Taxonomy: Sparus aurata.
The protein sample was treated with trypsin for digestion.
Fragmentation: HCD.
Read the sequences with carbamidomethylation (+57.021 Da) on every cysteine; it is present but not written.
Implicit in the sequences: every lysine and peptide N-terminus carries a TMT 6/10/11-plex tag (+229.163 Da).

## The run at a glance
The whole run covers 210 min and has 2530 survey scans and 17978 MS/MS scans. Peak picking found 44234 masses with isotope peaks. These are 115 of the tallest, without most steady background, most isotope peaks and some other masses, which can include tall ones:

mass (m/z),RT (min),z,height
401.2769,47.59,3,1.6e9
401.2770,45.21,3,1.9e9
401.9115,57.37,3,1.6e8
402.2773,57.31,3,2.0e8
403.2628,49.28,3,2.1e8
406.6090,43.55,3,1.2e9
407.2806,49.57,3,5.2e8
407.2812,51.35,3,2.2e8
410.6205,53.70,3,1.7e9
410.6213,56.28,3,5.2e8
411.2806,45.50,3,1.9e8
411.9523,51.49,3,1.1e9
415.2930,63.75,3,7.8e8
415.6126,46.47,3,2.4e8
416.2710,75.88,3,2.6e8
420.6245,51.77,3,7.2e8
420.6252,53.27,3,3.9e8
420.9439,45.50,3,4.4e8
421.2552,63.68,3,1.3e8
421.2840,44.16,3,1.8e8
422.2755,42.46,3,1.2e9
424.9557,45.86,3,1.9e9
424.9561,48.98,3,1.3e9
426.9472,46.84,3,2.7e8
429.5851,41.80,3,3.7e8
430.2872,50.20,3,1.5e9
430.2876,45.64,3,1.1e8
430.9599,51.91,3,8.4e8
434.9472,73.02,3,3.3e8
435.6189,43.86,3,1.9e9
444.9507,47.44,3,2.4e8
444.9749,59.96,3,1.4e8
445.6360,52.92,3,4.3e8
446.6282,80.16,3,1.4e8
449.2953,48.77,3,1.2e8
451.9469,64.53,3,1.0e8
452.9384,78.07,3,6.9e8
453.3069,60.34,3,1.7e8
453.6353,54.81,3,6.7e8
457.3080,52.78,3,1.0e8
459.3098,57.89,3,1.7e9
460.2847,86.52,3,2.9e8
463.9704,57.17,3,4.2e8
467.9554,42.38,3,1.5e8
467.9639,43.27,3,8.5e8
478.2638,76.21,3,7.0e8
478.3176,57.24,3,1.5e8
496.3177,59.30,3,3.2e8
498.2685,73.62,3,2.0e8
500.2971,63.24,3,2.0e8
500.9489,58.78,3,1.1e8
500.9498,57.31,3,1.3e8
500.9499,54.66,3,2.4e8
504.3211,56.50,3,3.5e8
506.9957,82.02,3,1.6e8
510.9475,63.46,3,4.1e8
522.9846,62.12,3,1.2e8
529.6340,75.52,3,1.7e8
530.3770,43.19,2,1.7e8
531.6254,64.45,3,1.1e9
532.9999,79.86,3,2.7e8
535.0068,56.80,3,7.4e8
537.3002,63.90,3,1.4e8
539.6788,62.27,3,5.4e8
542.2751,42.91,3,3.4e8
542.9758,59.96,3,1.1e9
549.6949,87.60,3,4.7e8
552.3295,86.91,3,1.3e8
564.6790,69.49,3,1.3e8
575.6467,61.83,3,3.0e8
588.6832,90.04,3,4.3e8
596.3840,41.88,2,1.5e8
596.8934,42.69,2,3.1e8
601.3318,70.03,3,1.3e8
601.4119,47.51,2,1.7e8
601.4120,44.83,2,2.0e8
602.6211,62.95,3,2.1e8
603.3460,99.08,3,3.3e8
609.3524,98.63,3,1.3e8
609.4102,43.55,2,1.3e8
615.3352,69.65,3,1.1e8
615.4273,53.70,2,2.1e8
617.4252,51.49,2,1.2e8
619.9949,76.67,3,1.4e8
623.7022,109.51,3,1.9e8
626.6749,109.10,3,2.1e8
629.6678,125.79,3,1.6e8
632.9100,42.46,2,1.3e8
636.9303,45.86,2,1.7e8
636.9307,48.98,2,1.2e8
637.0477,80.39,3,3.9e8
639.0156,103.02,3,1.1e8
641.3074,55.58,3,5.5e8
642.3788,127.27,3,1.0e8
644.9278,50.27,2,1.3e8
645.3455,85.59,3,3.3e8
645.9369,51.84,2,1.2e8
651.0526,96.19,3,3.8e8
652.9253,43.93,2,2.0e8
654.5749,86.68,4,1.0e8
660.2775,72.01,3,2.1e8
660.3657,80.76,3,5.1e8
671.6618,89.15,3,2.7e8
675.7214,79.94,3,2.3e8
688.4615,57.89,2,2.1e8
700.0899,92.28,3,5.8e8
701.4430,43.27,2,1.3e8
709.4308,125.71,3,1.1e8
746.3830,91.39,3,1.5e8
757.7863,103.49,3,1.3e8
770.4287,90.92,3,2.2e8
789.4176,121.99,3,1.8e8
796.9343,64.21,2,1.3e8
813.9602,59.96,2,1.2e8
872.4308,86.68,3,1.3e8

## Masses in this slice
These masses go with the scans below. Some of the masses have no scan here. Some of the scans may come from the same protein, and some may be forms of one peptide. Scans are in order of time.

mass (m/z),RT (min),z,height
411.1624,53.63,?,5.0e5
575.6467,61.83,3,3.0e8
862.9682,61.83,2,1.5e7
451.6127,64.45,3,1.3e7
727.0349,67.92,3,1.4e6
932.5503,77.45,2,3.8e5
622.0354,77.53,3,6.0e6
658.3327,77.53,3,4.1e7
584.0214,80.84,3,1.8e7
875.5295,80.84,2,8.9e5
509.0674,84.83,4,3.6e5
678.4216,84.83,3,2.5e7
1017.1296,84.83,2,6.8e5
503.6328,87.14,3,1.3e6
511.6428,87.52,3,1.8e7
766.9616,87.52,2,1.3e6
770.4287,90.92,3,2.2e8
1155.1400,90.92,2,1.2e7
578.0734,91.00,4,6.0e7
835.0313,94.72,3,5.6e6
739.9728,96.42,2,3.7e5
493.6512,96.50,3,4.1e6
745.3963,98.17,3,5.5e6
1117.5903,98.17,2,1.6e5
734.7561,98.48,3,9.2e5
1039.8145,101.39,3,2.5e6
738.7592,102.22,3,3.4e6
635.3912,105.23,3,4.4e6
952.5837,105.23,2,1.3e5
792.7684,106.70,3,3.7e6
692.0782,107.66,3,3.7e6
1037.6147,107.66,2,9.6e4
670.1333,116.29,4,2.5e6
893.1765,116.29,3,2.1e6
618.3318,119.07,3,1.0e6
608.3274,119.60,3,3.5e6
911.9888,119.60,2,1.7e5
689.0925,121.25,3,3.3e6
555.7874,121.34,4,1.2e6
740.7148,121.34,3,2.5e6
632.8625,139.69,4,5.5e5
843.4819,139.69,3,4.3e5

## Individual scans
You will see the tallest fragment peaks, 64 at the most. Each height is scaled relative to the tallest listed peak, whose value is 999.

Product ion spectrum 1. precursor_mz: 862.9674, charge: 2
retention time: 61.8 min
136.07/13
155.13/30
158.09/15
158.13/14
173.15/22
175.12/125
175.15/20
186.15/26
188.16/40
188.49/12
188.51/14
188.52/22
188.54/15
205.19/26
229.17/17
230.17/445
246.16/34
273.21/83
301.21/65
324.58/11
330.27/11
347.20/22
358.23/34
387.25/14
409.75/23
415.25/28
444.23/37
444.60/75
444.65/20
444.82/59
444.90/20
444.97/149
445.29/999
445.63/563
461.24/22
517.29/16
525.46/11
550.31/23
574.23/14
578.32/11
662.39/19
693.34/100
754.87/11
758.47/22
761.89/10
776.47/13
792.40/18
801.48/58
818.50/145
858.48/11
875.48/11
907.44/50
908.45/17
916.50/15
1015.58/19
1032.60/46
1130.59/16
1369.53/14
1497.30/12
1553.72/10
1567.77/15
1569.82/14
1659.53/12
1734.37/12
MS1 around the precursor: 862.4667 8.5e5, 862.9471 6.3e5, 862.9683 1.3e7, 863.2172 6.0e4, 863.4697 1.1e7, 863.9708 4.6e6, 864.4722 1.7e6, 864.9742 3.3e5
Matches:
* AGGYDVDKNTAR (confident)
Ion assignments: immonium Y 136.07, y1-NH3 158.09, y1 175.12, intact tag 230.17, y2 246.16, a1 273.21, b1 301.21, y3 347.20, b2 358.23, a3 387.25, b3 415.25, y4-NH3 444.23, y4 461.24, a4 550.31, b4 578.32, b5 693.34, b6 792.40, y5-NH3 801.48, y5 818.50, b7 907.44, b7 iso1 908.45, y6-NH3 916.50, y7-NH3 1015.58, y7 1032.60, y8-NH3 1130.59

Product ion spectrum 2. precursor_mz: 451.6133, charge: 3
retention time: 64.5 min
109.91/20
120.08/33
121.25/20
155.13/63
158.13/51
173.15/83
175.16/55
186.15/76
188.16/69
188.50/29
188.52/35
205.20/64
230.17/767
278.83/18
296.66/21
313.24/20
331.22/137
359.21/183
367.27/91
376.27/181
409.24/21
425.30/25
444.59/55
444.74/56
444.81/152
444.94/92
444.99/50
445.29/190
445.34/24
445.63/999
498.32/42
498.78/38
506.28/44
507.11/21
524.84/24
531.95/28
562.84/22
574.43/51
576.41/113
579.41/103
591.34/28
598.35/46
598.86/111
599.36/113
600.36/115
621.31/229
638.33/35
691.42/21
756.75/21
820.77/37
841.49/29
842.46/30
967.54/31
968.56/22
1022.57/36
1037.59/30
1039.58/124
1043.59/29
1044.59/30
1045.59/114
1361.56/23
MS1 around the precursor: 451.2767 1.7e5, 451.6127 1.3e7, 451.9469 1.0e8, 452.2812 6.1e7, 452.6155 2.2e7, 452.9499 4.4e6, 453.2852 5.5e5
Matches: no confident match

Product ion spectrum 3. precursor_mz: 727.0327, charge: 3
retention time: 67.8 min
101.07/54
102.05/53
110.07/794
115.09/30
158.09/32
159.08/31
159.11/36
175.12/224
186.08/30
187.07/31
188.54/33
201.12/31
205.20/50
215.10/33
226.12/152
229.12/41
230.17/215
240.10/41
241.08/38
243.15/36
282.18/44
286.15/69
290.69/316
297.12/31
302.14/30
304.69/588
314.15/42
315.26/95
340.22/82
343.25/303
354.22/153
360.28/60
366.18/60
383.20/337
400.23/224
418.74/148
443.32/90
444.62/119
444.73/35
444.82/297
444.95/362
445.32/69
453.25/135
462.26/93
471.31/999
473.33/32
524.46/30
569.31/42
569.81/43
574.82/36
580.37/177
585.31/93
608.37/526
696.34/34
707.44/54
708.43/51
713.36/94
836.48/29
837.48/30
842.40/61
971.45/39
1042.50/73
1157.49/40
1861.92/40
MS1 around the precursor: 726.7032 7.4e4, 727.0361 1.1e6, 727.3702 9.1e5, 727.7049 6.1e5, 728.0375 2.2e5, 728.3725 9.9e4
Matches:
* IQHVESVDAEEQGQPQR (confident)
Ion assignments: immonium Q 101.07, immonium E 102.05, immonium H 110.07, y1-NH3 158.09, int DA-CO 159.08, y1 175.12, int QG 186.08, int DA 187.07, int VE-CO 201.12, int VD 215.10, int QP 226.12, int VE 229.12, intact tag 230.17, y2-NH3 286.15, int SVD 302.14, b3^2+ 304.69, int QGQ 314.15, a1 315.26, b1 343.25, b4^2+ 354.22, int HVE 366.18, y3-NH3 383.20, y3 400.23, b5^2+ 418.74, a2 443.32, b6-H2O^2+ 453.25, b6^2+ 462.26, b2 471.31, b8^2+ 569.31, b8^2+ iso1 569.81, a3 580.37, y5 585.31, b3 608.37, y6-NH3 696.34, b4 707.44, y6 713.36, b5 836.48, b5 iso1 837.48, y7 842.40, y8 971.45, y9 1042.50

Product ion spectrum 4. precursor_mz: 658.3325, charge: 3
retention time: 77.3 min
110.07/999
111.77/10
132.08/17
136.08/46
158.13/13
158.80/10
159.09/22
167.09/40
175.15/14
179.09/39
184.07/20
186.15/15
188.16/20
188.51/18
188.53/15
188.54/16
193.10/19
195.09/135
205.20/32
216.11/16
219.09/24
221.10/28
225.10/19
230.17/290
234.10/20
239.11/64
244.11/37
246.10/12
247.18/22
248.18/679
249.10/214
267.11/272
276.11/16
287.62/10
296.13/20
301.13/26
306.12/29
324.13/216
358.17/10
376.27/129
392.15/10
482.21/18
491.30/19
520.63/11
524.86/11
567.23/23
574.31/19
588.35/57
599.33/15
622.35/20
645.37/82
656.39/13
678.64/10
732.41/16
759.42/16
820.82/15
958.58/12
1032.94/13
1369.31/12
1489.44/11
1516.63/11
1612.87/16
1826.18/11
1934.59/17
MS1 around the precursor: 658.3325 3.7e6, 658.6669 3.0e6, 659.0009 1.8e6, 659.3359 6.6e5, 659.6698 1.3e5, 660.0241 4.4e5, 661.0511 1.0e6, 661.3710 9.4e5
Matches: no peptide assigned

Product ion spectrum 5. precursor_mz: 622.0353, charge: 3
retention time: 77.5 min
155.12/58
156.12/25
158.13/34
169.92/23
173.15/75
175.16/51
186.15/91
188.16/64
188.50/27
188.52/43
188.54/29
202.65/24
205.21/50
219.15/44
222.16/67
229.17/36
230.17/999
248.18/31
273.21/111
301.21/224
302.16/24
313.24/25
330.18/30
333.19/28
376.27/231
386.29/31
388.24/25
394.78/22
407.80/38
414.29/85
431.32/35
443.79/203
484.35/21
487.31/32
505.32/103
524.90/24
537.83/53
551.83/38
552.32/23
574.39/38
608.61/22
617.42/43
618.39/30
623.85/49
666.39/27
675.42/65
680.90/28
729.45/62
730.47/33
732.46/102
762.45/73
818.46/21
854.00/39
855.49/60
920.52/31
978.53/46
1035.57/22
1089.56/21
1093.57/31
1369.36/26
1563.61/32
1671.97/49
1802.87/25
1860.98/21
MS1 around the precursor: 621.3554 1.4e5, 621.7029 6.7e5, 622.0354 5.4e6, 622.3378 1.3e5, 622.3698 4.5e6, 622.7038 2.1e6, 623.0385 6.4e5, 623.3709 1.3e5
Matches:
* ALKDSESGLEK (confident)
Ion assignments: intact tag 230.17, a1 273.21, b1 301.21, y1 376.27, a2 386.29, b2 414.29, b4^2+ 443.79, b5^2+ 487.31, y2 505.32, b6^2+ 551.83, b6^2+ iso1 552.32, y3 618.39, b8^2+ 623.85, y4 675.42, y5 762.45, y7 978.53

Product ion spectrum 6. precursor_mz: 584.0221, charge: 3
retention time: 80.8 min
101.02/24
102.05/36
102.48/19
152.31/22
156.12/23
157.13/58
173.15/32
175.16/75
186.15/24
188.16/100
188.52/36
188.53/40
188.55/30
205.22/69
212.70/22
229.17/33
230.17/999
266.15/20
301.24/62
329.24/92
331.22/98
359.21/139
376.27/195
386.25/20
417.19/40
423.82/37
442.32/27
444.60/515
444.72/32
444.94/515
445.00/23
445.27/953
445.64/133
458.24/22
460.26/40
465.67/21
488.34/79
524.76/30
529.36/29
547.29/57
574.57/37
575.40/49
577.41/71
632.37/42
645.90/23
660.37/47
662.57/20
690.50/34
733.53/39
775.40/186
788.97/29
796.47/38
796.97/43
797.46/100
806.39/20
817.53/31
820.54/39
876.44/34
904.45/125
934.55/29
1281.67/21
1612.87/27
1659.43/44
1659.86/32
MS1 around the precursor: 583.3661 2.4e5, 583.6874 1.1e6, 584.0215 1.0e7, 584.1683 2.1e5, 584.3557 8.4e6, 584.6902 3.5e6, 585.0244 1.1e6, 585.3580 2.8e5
Matches:
* ETSLDEIKK (confident)
Ion assignments: immonium E 102.05, intact tag 230.17, a1 331.22, b1 359.21, y1 376.27, y3^2+ 423.82, b2 460.26, y4^2+ 488.34, b3 547.29, a4 632.37, y7^2+ 645.90, b4 660.37, y2 733.53, b5 775.40, a6 876.44, b6 904.45

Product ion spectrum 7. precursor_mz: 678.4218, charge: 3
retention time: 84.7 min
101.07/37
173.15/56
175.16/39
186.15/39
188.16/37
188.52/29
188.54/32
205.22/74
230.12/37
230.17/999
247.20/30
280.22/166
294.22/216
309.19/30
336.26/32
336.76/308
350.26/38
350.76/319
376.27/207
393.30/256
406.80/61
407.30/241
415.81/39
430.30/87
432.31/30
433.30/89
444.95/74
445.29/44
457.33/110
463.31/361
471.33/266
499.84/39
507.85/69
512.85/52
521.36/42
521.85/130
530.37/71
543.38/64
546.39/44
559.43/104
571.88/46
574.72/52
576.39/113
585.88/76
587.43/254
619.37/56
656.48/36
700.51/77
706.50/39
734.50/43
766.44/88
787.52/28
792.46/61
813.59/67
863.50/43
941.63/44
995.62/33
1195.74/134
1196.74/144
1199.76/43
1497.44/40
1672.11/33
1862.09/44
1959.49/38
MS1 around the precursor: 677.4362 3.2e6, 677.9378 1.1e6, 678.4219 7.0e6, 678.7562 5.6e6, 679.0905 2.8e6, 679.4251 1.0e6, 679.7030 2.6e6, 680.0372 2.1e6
Matches:
* KLIQTQADTISK (confident)
Ion assignments: immonium Q 101.07, int QT 230.12, intact tag 230.17, b1^2+ 294.22, b2^2+ 350.76, y1 376.27, b3^2+ 407.30, y2-H2O 445.29, y2 463.31, b4^2+ 471.33, b5-H2O^2+ 512.85, b5^2+ 521.85, a1 559.43, y3 576.39, b6^2+ 585.88, b1 587.43, b2 700.51, y5 792.46, b3 813.59, y6 863.50

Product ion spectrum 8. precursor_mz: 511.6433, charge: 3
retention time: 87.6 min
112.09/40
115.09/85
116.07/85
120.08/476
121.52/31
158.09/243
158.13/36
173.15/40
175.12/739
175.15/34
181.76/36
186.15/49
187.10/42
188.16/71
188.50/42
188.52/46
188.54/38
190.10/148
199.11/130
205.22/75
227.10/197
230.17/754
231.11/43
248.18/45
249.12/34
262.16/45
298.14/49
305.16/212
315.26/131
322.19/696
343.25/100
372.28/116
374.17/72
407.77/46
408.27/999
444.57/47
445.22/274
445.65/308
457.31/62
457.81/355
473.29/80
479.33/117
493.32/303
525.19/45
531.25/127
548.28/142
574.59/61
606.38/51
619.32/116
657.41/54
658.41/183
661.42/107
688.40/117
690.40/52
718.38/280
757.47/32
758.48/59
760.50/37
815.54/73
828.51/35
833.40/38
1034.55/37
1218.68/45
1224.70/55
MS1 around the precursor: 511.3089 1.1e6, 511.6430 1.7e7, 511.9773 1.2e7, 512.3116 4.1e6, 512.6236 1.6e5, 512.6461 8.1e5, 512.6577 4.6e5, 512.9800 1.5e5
Matches:
* LKDVAPEFR (confident)
Ion assignments: immonium R-NH3 112.09, immonium F 120.08, y1-NH3 158.09, y1 175.12, int PE-CO 199.11, int PE 227.10, intact tag 230.17, int APE 298.14, y2-NH3 305.16, a1 315.26, y2 322.19, b1 343.25, int PEF 374.17, b3^2+ 408.27, b4^2+ 457.81, int KD 473.29, b5^2+ 493.32, y4-NH3 531.25, y4 548.28, b7^2+ 606.38, y5 619.32, y6 718.38, b3 815.54, y7 833.40

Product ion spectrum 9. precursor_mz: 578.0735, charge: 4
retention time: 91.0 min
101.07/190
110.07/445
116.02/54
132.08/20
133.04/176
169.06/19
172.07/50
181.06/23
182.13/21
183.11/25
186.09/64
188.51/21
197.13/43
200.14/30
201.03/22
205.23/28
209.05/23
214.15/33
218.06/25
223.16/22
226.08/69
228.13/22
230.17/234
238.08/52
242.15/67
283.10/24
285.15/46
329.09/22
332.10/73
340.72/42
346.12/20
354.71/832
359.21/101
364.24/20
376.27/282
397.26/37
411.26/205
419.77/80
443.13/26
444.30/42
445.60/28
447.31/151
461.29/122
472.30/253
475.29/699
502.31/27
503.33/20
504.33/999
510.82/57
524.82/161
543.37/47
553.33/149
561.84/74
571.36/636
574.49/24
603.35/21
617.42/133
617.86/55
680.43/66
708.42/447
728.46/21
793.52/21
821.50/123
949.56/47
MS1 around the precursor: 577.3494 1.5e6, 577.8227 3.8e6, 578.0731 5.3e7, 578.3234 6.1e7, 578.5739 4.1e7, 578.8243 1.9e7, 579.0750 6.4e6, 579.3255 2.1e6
Matches:
* EIVHIQVGQCGNQIGAK (confident)
Ion assignments: immonium Q 101.07, immonium H 110.07, immonium C(cam) 133.04, int GN 172.07, int GQ 186.09, int QV-CO 200.14, int IQ-CO 214.15, int CG 218.06, int QV 228.13, intact tag 230.17, int IQ 242.15, int QVG 285.15, int CGN 332.10, int GQC 346.12, b4^2+ 354.71, b1 359.21, y1 376.27, b5^2+ 411.26, a2 444.30, y2 447.31, b2 472.30, b6^2+ 475.29, y3 504.33, b7^2+ 524.82, a3 543.37, b8^2+ 553.33, b3 571.36, y4 617.42, a4 680.43, b4 708.42, a5 793.52, b5 821.50, b6 949.56

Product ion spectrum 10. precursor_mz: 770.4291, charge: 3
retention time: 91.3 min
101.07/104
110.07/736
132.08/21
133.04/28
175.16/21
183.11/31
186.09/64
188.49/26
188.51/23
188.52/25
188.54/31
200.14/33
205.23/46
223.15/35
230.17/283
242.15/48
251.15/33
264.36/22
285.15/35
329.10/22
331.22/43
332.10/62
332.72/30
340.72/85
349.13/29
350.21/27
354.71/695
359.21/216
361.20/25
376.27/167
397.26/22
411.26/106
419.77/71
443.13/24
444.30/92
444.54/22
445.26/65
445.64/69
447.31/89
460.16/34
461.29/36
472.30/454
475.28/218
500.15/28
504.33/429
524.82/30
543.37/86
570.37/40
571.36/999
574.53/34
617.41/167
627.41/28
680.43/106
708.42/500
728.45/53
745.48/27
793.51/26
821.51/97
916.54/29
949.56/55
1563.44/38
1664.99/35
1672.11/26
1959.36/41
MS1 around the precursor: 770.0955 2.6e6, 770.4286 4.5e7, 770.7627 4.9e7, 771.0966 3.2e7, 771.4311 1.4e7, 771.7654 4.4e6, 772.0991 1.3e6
Same neutral mass as scan 9, in a different charge state and at about the same time. The peaks in common include that scan's b5^2+, b6, b6^2+, b7^2+, y1, y2, y3 and y4.
Matches:
* EIVHIQVGQCGNQIGAK (confident)
Ion assignments: immonium Q 101.07, immonium H 110.07, immonium C(cam) 133.04, int GQ 186.09, int HI-CO 223.15, intact tag 230.17, int IQ 242.15, int HI 251.15, int QVG 285.15, a1 331.22, int CGN 332.10, int IVH 350.21, b4^2+ 354.71, b1 359.21, y1 376.27, b5^2+ 411.26, a2 444.30, y2 447.31, int QCGN 460.16, b2 472.30, b6^2+ 475.28, y3 504.33, b7^2+ 524.82, a3 543.37, b3 571.36, y4 617.41, a4 680.43, b4 708.42, y5-NH3 728.45, a5 793.51, b5 821.51, y7 916.54, b6 949.56

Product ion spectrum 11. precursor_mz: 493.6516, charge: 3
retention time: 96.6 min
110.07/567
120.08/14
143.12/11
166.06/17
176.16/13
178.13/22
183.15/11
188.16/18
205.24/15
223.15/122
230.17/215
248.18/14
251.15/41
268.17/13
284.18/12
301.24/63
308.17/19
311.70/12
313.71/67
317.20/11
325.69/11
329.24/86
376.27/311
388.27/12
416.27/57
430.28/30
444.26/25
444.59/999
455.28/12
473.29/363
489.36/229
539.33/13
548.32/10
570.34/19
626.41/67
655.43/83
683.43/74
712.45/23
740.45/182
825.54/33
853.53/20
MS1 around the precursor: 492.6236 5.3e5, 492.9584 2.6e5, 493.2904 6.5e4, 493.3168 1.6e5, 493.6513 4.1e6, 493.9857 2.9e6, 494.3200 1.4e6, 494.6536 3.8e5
Matches:
* VSGPLGIHIK (confident)
Ion assignments: immonium H 110.07, int IH-CO 223.15, intact tag 230.17, int IH 251.15, int GPL 268.17, a1 301.24, int GIH 308.17, y3^2+ 313.71, b1 329.24, y1 376.27, a2 388.27, b2 416.27, b3-H2O 455.28, b3 473.29, y2 489.36, b4 570.34, y3 626.41, a5 655.43, b5 683.43, a6 712.45, b6 740.45, a7 825.54, b7 853.53

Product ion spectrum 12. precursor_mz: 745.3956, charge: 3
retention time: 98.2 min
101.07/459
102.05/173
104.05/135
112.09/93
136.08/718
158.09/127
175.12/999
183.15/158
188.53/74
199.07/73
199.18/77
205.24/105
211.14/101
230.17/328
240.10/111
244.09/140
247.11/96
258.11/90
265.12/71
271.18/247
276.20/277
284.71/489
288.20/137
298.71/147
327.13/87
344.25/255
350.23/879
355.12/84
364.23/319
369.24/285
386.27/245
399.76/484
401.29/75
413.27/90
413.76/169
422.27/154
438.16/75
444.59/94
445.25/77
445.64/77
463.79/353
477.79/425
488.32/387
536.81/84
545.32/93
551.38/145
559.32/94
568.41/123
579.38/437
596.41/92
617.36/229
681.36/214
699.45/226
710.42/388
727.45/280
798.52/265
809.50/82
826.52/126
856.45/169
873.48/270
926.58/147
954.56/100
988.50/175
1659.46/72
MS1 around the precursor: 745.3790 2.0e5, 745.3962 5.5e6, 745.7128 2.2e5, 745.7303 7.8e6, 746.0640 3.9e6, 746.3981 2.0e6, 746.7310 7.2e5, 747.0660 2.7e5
Matches:
* RPIMVQYEDQQESLLR (confident)
Ion assignments: immonium Q 101.07, immonium E 102.05, immonium M 104.05, immonium R-NH3 112.09, immonium Y 136.08, y1-NH3 158.09, y1 175.12, int PI-CO 183.15, int PI 211.14, intact tag 230.17, int QE-H2O 240.10, int DQ 244.09, int QE 258.11, y2-NH3 271.18, y2 288.20, b3^2+ 298.71, b4^2+ 364.23, b1 386.27, y3 401.29, b5^2+ 413.76, b6^2+ 477.79, y4 488.32, b7^2+ 559.32, a3 568.41, b3-NH3 579.38, b3 596.41, y5 617.36, b9^2+ 681.36, a4 699.45, b4-NH3 710.42, b4 727.45, a5 798.52, b5-NH3 809.50, b5 826.52, y7-NH3 856.45, y7 873.48, a6 926.58, b6 954.56, y8 988.50

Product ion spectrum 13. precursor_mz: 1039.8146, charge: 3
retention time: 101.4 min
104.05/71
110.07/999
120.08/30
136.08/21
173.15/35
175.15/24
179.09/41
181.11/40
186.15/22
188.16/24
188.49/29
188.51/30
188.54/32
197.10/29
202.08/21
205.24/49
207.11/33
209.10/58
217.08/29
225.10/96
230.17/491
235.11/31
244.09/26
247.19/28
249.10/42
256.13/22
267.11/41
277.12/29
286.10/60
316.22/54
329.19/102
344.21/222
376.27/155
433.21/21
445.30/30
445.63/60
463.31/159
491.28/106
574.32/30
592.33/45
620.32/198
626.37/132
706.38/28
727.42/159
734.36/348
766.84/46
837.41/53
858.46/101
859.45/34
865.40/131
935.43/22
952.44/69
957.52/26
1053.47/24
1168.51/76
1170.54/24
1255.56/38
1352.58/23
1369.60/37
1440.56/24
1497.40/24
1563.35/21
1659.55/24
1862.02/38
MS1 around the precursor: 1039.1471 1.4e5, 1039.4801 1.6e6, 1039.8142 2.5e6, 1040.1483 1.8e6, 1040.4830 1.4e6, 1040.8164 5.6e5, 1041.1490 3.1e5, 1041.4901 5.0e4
Matches:
* NFENMSTDSNAHSFSSSSVMTYSK selected as M+1 (confident)
Ion assignments: immonium M 104.05, immonium H 110.07, immonium F 120.08, immonium Y 136.08, int AH-CO 181.11, int HS-CO 197.10, int SN 202.08, int SF-CO 207.11, int AH 209.10, int TD 217.08, int HS 225.10, intact tag 230.17, int SF 235.11, int EN 244.09, int FE 277.12, a1 316.22, b1 344.21, y1 376.27, y2-H2O 445.30, y2 463.31, b2 491.28, a3 592.33, b3 620.32, y3 626.37, a4 706.38, y4 727.42, b4 734.36, a5 837.41, y5 858.46, b5 865.40, b6 952.44, y6 957.52, b7 1053.47, b8 1168.51, b9 1255.56, b10-NH3 1352.58, b10 1369.60

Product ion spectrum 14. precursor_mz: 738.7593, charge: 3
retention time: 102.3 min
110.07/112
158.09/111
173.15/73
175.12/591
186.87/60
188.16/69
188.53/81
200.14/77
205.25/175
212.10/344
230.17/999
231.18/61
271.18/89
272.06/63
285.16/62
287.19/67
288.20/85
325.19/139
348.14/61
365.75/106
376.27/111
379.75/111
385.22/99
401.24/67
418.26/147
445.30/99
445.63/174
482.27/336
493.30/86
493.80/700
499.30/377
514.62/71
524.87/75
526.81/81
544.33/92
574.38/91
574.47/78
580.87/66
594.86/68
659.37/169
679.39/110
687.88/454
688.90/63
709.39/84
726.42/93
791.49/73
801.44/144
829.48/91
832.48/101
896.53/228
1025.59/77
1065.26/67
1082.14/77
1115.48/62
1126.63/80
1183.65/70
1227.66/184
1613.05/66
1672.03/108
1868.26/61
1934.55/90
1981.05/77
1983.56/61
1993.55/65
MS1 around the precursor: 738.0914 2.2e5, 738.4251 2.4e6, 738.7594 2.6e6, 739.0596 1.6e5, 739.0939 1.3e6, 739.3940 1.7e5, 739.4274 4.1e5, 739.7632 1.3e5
Matches:
* GNKLDTTEGINLPNLR selected as M+1 (confident)
Ion assignments: y1-NH3 158.09, y1 175.12, int PN 212.10, intact tag 230.17, intact tag iso1 231.18, y2-NH3 271.18, int GIN 285.16, b1 287.19, y2 288.20, int NLP 325.19, b3^2+ 379.75, y3-NH3 385.22, b2 401.24, y4-NH3 482.27, b5^2+ 493.80, y4 499.30, b6^2+ 544.33, b7^2+ 594.86, b8^2+ 659.37, b9^2+ 687.88, y6-NH3 709.39, y6 726.42, b11^2+ 801.44, y8 896.53, y9 1025.59, y10 1126.63, y11 1227.66

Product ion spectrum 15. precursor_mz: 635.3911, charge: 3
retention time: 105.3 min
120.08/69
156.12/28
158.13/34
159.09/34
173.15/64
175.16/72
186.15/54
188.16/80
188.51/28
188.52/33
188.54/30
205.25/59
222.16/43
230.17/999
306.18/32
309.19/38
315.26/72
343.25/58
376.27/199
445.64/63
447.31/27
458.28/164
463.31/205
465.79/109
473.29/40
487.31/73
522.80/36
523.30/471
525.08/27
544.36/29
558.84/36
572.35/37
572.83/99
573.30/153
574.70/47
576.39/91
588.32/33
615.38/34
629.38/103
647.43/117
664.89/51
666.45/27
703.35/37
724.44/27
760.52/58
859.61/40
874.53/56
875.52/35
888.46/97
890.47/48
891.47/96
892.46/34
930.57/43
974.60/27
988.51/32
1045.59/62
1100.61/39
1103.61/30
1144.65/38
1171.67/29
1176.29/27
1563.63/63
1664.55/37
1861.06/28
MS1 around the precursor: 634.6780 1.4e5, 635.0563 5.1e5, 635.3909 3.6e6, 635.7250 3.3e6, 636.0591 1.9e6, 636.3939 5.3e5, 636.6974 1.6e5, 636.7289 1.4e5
Matches:
* LDDKDVLALSK (confident)
Ion assignments: intact tag 230.17, a1 315.26, b1 343.25, y1 376.27, b2 458.28, y2 463.31, b4^2+ 465.79, int DK 473.29, b5^2+ 523.30, int KDV 572.35, b6^2+ 572.83, b3 573.30, y3 576.39, int DDK 588.32, b7^2+ 629.38, y4 647.43, b8^2+ 664.89, y5 760.52, b4 930.57, y7 974.60, b5 1045.59, b6 1144.65

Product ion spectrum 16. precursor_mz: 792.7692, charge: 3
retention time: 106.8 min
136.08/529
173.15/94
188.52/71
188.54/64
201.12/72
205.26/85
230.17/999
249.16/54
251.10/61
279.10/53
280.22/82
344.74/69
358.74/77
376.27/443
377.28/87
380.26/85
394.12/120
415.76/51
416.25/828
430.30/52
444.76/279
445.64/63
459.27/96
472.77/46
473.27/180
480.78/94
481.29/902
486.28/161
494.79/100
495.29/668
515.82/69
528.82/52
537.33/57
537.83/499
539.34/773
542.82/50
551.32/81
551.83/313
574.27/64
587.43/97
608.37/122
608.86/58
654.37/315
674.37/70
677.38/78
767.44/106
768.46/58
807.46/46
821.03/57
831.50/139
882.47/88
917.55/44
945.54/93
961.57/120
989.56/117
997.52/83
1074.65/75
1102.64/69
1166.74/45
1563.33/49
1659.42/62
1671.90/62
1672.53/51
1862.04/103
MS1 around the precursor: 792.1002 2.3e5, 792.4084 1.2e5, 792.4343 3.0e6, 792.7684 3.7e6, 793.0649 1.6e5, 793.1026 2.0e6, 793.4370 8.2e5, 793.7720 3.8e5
Matches:
* KEDGTLLYDDIDYK selected as M+1 (confident)
Ion assignments: immonium Y 136.08, intact tag 230.17, int YD-CO 251.10, int YD 279.10, b2^2+ 358.74, y1 376.27, y1 iso1 377.28, int YDD 394.12, b3^2+ 416.25, b4^2+ 444.76, b5-H2O^2+ 486.28, b5^2+ 495.29, y2 539.34, b6-H2O^2+ 542.82, b6^2+ 551.83, b1 587.43, b7^2+ 608.37, b7^2+ iso1 608.86, y3 654.37, y4 767.44, b3 831.50, y5 882.47, a5 961.57, b5 989.56, a6 1074.65, b6 1102.64

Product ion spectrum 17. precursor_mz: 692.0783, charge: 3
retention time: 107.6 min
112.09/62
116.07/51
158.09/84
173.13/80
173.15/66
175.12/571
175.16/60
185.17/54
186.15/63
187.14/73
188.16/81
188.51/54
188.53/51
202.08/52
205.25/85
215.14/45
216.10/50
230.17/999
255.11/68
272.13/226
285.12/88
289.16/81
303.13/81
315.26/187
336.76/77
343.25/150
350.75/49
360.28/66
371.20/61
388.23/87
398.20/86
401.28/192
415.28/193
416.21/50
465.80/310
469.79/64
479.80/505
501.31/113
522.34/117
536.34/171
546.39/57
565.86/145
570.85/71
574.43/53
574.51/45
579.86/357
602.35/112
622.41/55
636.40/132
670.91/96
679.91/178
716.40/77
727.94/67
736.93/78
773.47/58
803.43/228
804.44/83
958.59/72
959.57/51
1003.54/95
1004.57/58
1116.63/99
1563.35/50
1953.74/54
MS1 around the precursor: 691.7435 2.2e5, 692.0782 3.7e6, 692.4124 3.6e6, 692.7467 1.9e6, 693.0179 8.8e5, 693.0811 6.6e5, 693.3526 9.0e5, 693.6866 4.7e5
Matches:
* LKEELSISNTLVNR (confident)
Ion assignments: immonium R-NH3 112.09, y1-NH3 158.09, y1 175.12, int TL-CO 187.14, int SN 202.08, int TL 215.14, int NT 216.10, intact tag 230.17, y2-NH3 272.13, int SNT-H2O 285.12, y2 289.16, int SNT 303.13, a1 315.26, b1 343.25, b2^2+ 350.75, y3-NH3 371.20, y3 388.23, b3^2+ 415.28, int ISNT 416.21, b4^2+ 479.80, y4 501.31, b5^2+ 536.34, b6-H2O^2+ 570.85, b6^2+ 579.86, y5 602.35, b7^2+ 636.40, b8-H2O^2+ 670.91, b8^2+ 679.91, y6 716.40, b9-H2O^2+ 727.94, b9^2+ 736.93, y7 803.43, y7 iso1 804.44, b4 958.59, y9 1003.54, y10 1116.63

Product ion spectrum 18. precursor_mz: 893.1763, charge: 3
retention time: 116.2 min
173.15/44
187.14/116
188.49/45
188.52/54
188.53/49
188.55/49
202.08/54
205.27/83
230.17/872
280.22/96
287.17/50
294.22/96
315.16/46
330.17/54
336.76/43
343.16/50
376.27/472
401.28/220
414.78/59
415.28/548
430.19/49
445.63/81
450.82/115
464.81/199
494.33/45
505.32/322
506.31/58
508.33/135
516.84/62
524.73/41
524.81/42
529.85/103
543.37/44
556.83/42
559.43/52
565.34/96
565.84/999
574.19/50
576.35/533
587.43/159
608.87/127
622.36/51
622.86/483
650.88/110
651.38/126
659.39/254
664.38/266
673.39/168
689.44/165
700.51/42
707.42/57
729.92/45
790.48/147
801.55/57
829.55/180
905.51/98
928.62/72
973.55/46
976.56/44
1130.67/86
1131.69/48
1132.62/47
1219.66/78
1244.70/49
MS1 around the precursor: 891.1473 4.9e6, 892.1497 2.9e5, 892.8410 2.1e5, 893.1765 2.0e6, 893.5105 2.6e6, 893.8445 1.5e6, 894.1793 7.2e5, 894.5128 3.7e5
Matches:
* KLEVSDNTISGGLDTLAEK (confident)
Ion assignments: int SGG 202.08, intact tag 230.17, b1^2+ 294.22, int ISGG 315.16, int LDT 330.17, int GGLD 343.16, y1 376.27, b3^2+ 415.28, b4^2+ 464.81, y2 505.32, y2 iso1 506.31, b5^2+ 508.33, b6-H2O^2+ 556.83, a1 559.43, b6^2+ 565.84, y3 576.35, b1 587.43, b7^2+ 622.86, b8-H2O^2+ 664.38, b8^2+ 673.39, y4 689.44, b2 700.51, b9^2+ 729.92, y5 790.48, a3 801.55, b3 829.55, y6 905.51, b4 928.62, b6 1130.67, b6 iso1 1131.69, y10 1219.66

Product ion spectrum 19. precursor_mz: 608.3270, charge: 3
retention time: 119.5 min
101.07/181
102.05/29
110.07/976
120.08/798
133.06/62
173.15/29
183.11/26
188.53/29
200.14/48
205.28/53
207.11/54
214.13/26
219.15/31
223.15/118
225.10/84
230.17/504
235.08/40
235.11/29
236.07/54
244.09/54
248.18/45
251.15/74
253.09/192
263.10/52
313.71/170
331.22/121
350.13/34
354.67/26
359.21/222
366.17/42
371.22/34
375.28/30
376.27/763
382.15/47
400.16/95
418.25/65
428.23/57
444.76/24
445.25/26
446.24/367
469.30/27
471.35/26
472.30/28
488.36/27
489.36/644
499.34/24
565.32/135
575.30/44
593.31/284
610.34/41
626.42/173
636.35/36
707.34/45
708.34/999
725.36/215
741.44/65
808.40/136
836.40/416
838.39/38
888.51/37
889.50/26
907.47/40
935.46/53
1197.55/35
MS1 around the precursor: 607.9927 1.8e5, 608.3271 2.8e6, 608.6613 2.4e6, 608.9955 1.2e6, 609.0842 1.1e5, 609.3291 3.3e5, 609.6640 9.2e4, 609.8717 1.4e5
Matches:
* ESFDQVFDHLK (confident)
Ion assignments: immonium Q 101.07, immonium E 102.05, immonium H 110.07, immonium F 120.08, int SF-CO 207.11, int HL-CO 223.15, int DH-CO 225.10, intact tag 230.17, int SF 235.11, int DQ 244.09, int HL 251.15, int DH 253.09, int FD 263.10, y3^2+ 313.71, a1 331.22, int SFD 350.13, b1 359.21, int DHL 366.17, y4^2+ 371.22, y1 376.27, int FDH 400.16, a2 418.25, b2-H2O 428.23, y5^2+ 444.76, b2 446.24, y2-H2O 471.35, y2 489.36, a3 565.32, b3-H2O 575.30, b3 593.31, y3 626.42, b4 708.34, y4 741.44, a5 808.40, b5 836.40, y5 888.51, y5 iso1 889.50, a6 907.47, b6 935.46, b8 1197.55

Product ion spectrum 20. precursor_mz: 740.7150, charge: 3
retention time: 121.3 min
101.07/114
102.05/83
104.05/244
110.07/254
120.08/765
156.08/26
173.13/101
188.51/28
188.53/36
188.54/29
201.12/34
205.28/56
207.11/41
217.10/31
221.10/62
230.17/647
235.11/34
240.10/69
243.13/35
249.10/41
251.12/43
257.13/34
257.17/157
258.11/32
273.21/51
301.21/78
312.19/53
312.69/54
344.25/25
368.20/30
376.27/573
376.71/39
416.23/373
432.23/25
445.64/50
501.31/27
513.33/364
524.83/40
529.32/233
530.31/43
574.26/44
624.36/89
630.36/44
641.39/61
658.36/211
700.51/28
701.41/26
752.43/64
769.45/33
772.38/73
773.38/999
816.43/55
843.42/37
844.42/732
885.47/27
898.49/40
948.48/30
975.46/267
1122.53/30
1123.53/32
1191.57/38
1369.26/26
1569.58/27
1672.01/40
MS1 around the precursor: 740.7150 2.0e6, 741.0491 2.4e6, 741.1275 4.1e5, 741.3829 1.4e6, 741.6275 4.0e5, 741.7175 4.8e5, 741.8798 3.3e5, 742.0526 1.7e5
Matches:
* ADLEDAMFSLEQQHK (confident)
Ion assignments: immonium Q 101.07, immonium E 102.05, immonium M 104.05, immonium H 110.07, immonium F 120.08, int SL-CO 173.13, int SL 201.12, int FS-CO 207.11, int FS-H2O 217.10, intact tag 230.17, int FS 235.11, int EQ-H2O 240.10, int LE 243.13, int QQ 257.13, y2^2+ 257.17, int EQ 258.11, a1 273.21, b1 301.21, y3-NH3^2+ 312.69, y1 376.27, y4-NH3^2+ 376.71, b2 416.23, y2 513.33, b3 529.32, b3 iso1 530.31, y3-NH3 624.36, a4 630.36, y3 641.39, b4 658.36, y4-NH3 752.43, y4 769.45, b5 773.38, a6 816.43, b6 844.42, y5 898.49, b7 975.46, b8 1122.53, b8 iso1 1123.53

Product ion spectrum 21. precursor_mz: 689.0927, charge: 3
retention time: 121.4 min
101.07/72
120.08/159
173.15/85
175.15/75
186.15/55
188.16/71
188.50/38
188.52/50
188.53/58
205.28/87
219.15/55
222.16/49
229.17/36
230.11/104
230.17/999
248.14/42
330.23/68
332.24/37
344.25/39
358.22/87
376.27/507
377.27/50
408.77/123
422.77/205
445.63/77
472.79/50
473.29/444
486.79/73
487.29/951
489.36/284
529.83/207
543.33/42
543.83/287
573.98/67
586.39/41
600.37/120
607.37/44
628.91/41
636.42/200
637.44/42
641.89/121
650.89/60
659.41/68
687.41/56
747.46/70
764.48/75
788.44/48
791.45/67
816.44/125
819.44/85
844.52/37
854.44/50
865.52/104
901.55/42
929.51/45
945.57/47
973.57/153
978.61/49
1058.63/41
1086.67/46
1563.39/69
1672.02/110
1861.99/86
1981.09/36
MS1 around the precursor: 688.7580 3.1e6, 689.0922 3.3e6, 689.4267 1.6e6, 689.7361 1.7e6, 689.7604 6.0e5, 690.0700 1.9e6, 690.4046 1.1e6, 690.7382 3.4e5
Matches:
* QKEEILTQFLK selected as M+1 (confident)
Ion assignments: immonium Q 101.07, immonium F 120.08, int TQ 230.11, intact tag 230.17, a1 330.23, b1 358.22, y1 376.27, y1 iso1 377.27, b3^2+ 422.77, b4^2+ 487.29, y2 489.36, b5^2+ 543.83, b6^2+ 600.37, y3 636.42, y3 iso1 637.44, b7-H2O^2+ 641.89, b7^2+ 650.89, y4-NH3 747.46, y4 764.48, b3 844.52, y5 865.52, a4 945.57, b4 973.57, y6 978.61

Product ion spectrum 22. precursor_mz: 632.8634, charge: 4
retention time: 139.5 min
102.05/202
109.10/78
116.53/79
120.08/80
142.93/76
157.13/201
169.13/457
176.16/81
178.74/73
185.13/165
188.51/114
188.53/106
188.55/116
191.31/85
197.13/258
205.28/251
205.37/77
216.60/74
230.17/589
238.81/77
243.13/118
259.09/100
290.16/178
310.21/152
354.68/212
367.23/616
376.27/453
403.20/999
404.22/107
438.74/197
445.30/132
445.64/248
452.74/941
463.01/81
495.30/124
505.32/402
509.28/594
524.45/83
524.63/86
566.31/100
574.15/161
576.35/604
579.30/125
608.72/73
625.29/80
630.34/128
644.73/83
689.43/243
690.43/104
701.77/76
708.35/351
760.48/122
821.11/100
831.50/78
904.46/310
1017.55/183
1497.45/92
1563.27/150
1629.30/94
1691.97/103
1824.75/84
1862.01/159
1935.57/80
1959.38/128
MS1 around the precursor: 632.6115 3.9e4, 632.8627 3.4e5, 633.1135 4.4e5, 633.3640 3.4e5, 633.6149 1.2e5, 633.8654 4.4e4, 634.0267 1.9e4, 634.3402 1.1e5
Matches:
* HPDEPVLLEEPVIAALAEK (confident)
Ion assignments: immonium E 102.05, int IA-CO 157.13, int PV-CO 169.13, int IA 185.13, int PV 197.13, intact tag 230.17, int LE 243.13, int EE 259.09, b3^2+ 290.16, int PVL 310.21, b4^2+ 354.68, b1 367.23, y1 376.27, b5^2+ 403.20, b6^2+ 452.74, y2 505.32, b7^2+ 509.28, y3 576.35, b3 579.30, b9^2+ 630.34, y4 689.43, y4 iso1 690.43, b4 708.35, y6 831.50, b6 904.46, b7 1017.55

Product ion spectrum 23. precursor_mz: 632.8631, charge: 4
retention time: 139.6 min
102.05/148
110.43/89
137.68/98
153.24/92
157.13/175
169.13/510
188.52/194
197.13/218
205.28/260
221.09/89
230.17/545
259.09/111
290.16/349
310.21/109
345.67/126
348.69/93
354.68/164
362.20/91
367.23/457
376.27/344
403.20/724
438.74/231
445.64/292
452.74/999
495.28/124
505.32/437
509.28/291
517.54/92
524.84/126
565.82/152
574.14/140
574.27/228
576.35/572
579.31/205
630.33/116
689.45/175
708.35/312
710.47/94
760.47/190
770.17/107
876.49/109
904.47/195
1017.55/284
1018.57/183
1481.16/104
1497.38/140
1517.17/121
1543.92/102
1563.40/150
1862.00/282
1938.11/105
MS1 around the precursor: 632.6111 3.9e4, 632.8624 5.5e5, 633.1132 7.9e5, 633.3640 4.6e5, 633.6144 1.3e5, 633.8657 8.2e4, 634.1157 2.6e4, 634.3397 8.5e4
Same precursor as scan 22 and at about the same time. Shared peaks include that scan's b6^2+, b7, b7^2+, b9^2+, y1, y2, y3 and y4.
Matches:
* HPDEPVLLEEPVIAALAEK (confident)
Ion assignments: immonium E 102.05, int PV-CO 169.13, int PV 197.13, intact tag 230.17, int EE 259.09, b3^2+ 290.16, int PVL 310.21, b4-H2O^2+ 345.67, b4^2+ 354.68, b1 367.23, y1 376.27, b5^2+ 403.20, b6^2+ 452.74, y2 505.32, b7^2+ 509.28, b8^2+ 565.82, y3 576.35, b3 579.31, b9^2+ 630.33, y4 689.45, b4 708.35, y5 760.47, b6 904.47, b7 1017.55, b7 iso1 1018.57

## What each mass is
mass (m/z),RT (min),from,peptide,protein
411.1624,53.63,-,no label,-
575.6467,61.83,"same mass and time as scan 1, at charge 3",AGGYDVDKNTAR,H15 domain-containing protein (A0A671TSE9)
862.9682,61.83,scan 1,AGGYDVDKNTAR,H15 domain-containing protein (A0A671TSE9)
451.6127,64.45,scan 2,no label,-
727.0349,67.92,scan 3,IQHVESVDAEEQGQPQR,ODAD2
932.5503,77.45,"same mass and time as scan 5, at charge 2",ALKDSESGLEK,MLF1
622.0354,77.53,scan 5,ALKDSESGLEK,MLF1
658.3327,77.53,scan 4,no label,-
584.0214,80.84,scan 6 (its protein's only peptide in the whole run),ETSLDEIKK,STMN1 (rests on one peptide)
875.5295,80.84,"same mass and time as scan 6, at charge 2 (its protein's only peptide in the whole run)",ETSLDEIKK,STMN1 (rests on one peptide)
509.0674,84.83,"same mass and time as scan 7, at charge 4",KLIQTQADTISK,CLXN
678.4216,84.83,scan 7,KLIQTQADTISK,CLXN
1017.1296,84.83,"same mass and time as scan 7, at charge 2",KLIQTQADTISK,CLXN
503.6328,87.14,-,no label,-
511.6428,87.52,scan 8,LKDVAPEFR,ATL3
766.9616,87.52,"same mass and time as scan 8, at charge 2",LKDVAPEFR,ATL3
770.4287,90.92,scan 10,EIVHIQVGQCGNQIGAK,a variant or close relative of tubb2b
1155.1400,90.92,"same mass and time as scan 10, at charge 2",EIVHIQVGQCGNQIGAK,a variant or close relative of tubb2b
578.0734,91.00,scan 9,EIVHIQVGQCGNQIGAK,a variant or close relative of tubb2b
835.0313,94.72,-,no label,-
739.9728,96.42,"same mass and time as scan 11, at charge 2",VSGPLGIHIK,PIWIL1
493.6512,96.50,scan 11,VSGPLGIHIK,PIWIL1
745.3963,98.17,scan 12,RPIMVQYEDQQESLLR,PIWIL1
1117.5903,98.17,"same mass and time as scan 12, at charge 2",RPIMVQYEDQQESLLR,PIWIL1
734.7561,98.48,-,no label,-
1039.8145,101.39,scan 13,NFENMSTDSNAHSFSSSSVMTYSK selected as M+1,MLF1
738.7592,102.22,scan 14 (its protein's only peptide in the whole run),GNKLDTTEGINLPNLR selected as M+1,lrrc23 (rests on one peptide)
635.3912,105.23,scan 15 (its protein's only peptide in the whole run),LDDKDVLALSK,lrrc34 (rests on one peptide)
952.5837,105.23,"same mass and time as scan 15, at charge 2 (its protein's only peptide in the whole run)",LDDKDVLALSK,lrrc34 (rests on one peptide)
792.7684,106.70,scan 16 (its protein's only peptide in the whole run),KEDGTLLYDDIDYK selected as M+1,AKR1A1 (rests on one peptide)
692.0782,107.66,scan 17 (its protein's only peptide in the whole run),LKEELSISNTLVNR,KIF9 (rests on one peptide)
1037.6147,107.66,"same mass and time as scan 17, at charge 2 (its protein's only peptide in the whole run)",LKEELSISNTLVNR,KIF9 (rests on one peptide)
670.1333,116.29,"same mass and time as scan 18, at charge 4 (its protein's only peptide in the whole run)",KLEVSDNTISGGLDTLAEK,Acidic leucine-rich nuclear phosphoprotein 32 family member (A0A671V0R0) (rests on one peptide)
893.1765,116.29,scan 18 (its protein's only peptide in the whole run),KLEVSDNTISGGLDTLAEK,Acidic leucine-rich nuclear phosphoprotein 32 family member (A0A671V0R0) (rests on one peptide)
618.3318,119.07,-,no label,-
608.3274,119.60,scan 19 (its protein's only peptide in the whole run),ESFDQVFDHLK,DNAH12 (rests on one peptide)
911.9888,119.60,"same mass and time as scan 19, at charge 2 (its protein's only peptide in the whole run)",ESFDQVFDHLK,DNAH12 (rests on one peptide)
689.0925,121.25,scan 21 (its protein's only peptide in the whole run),QKEEILTQFLK selected as M+1,Dynein regulatory complex subunit 2 (A0A671V010) (rests on one peptide)
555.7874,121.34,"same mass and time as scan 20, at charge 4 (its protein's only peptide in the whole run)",ADLEDAMFSLEQQHK,Uncharacterized protein (A0A671UYZ0) (rests on one peptide)
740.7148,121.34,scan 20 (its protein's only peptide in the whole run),ADLEDAMFSLEQQHK,Uncharacterized protein (A0A671UYZ0) (rests on one peptide)
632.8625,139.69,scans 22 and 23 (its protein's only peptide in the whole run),HPDEPVLLEEPVIAALAEK,AKR1A1 (rests on one peptide)
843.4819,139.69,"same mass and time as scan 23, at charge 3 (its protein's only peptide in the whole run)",HPDEPVLLEEPVIAALAEK,AKR1A1 (rests on one peptide)

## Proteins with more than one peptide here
- Scans 5 and 13: 2 peptides of Myeloid leukemia factor 1 (MLF1, A0A671WHC9). These scans cover residues 113-136 and 164-174 of its 276 residues.
- Scans 11 and 12: 2 peptides of Piwi-like RNA-mediated gene silencing 1 (PIWIL1, A0A671U9G1). These scans cover residues 512-537 of its 855 residues.
- Scans 16, 22 and 23: 2 peptides of alcohol dehydrogenase (NADP(+)) (AKR1A1, A0A671UXD9). These scans cover residues 162-175 and 256-274 of its 359 residues.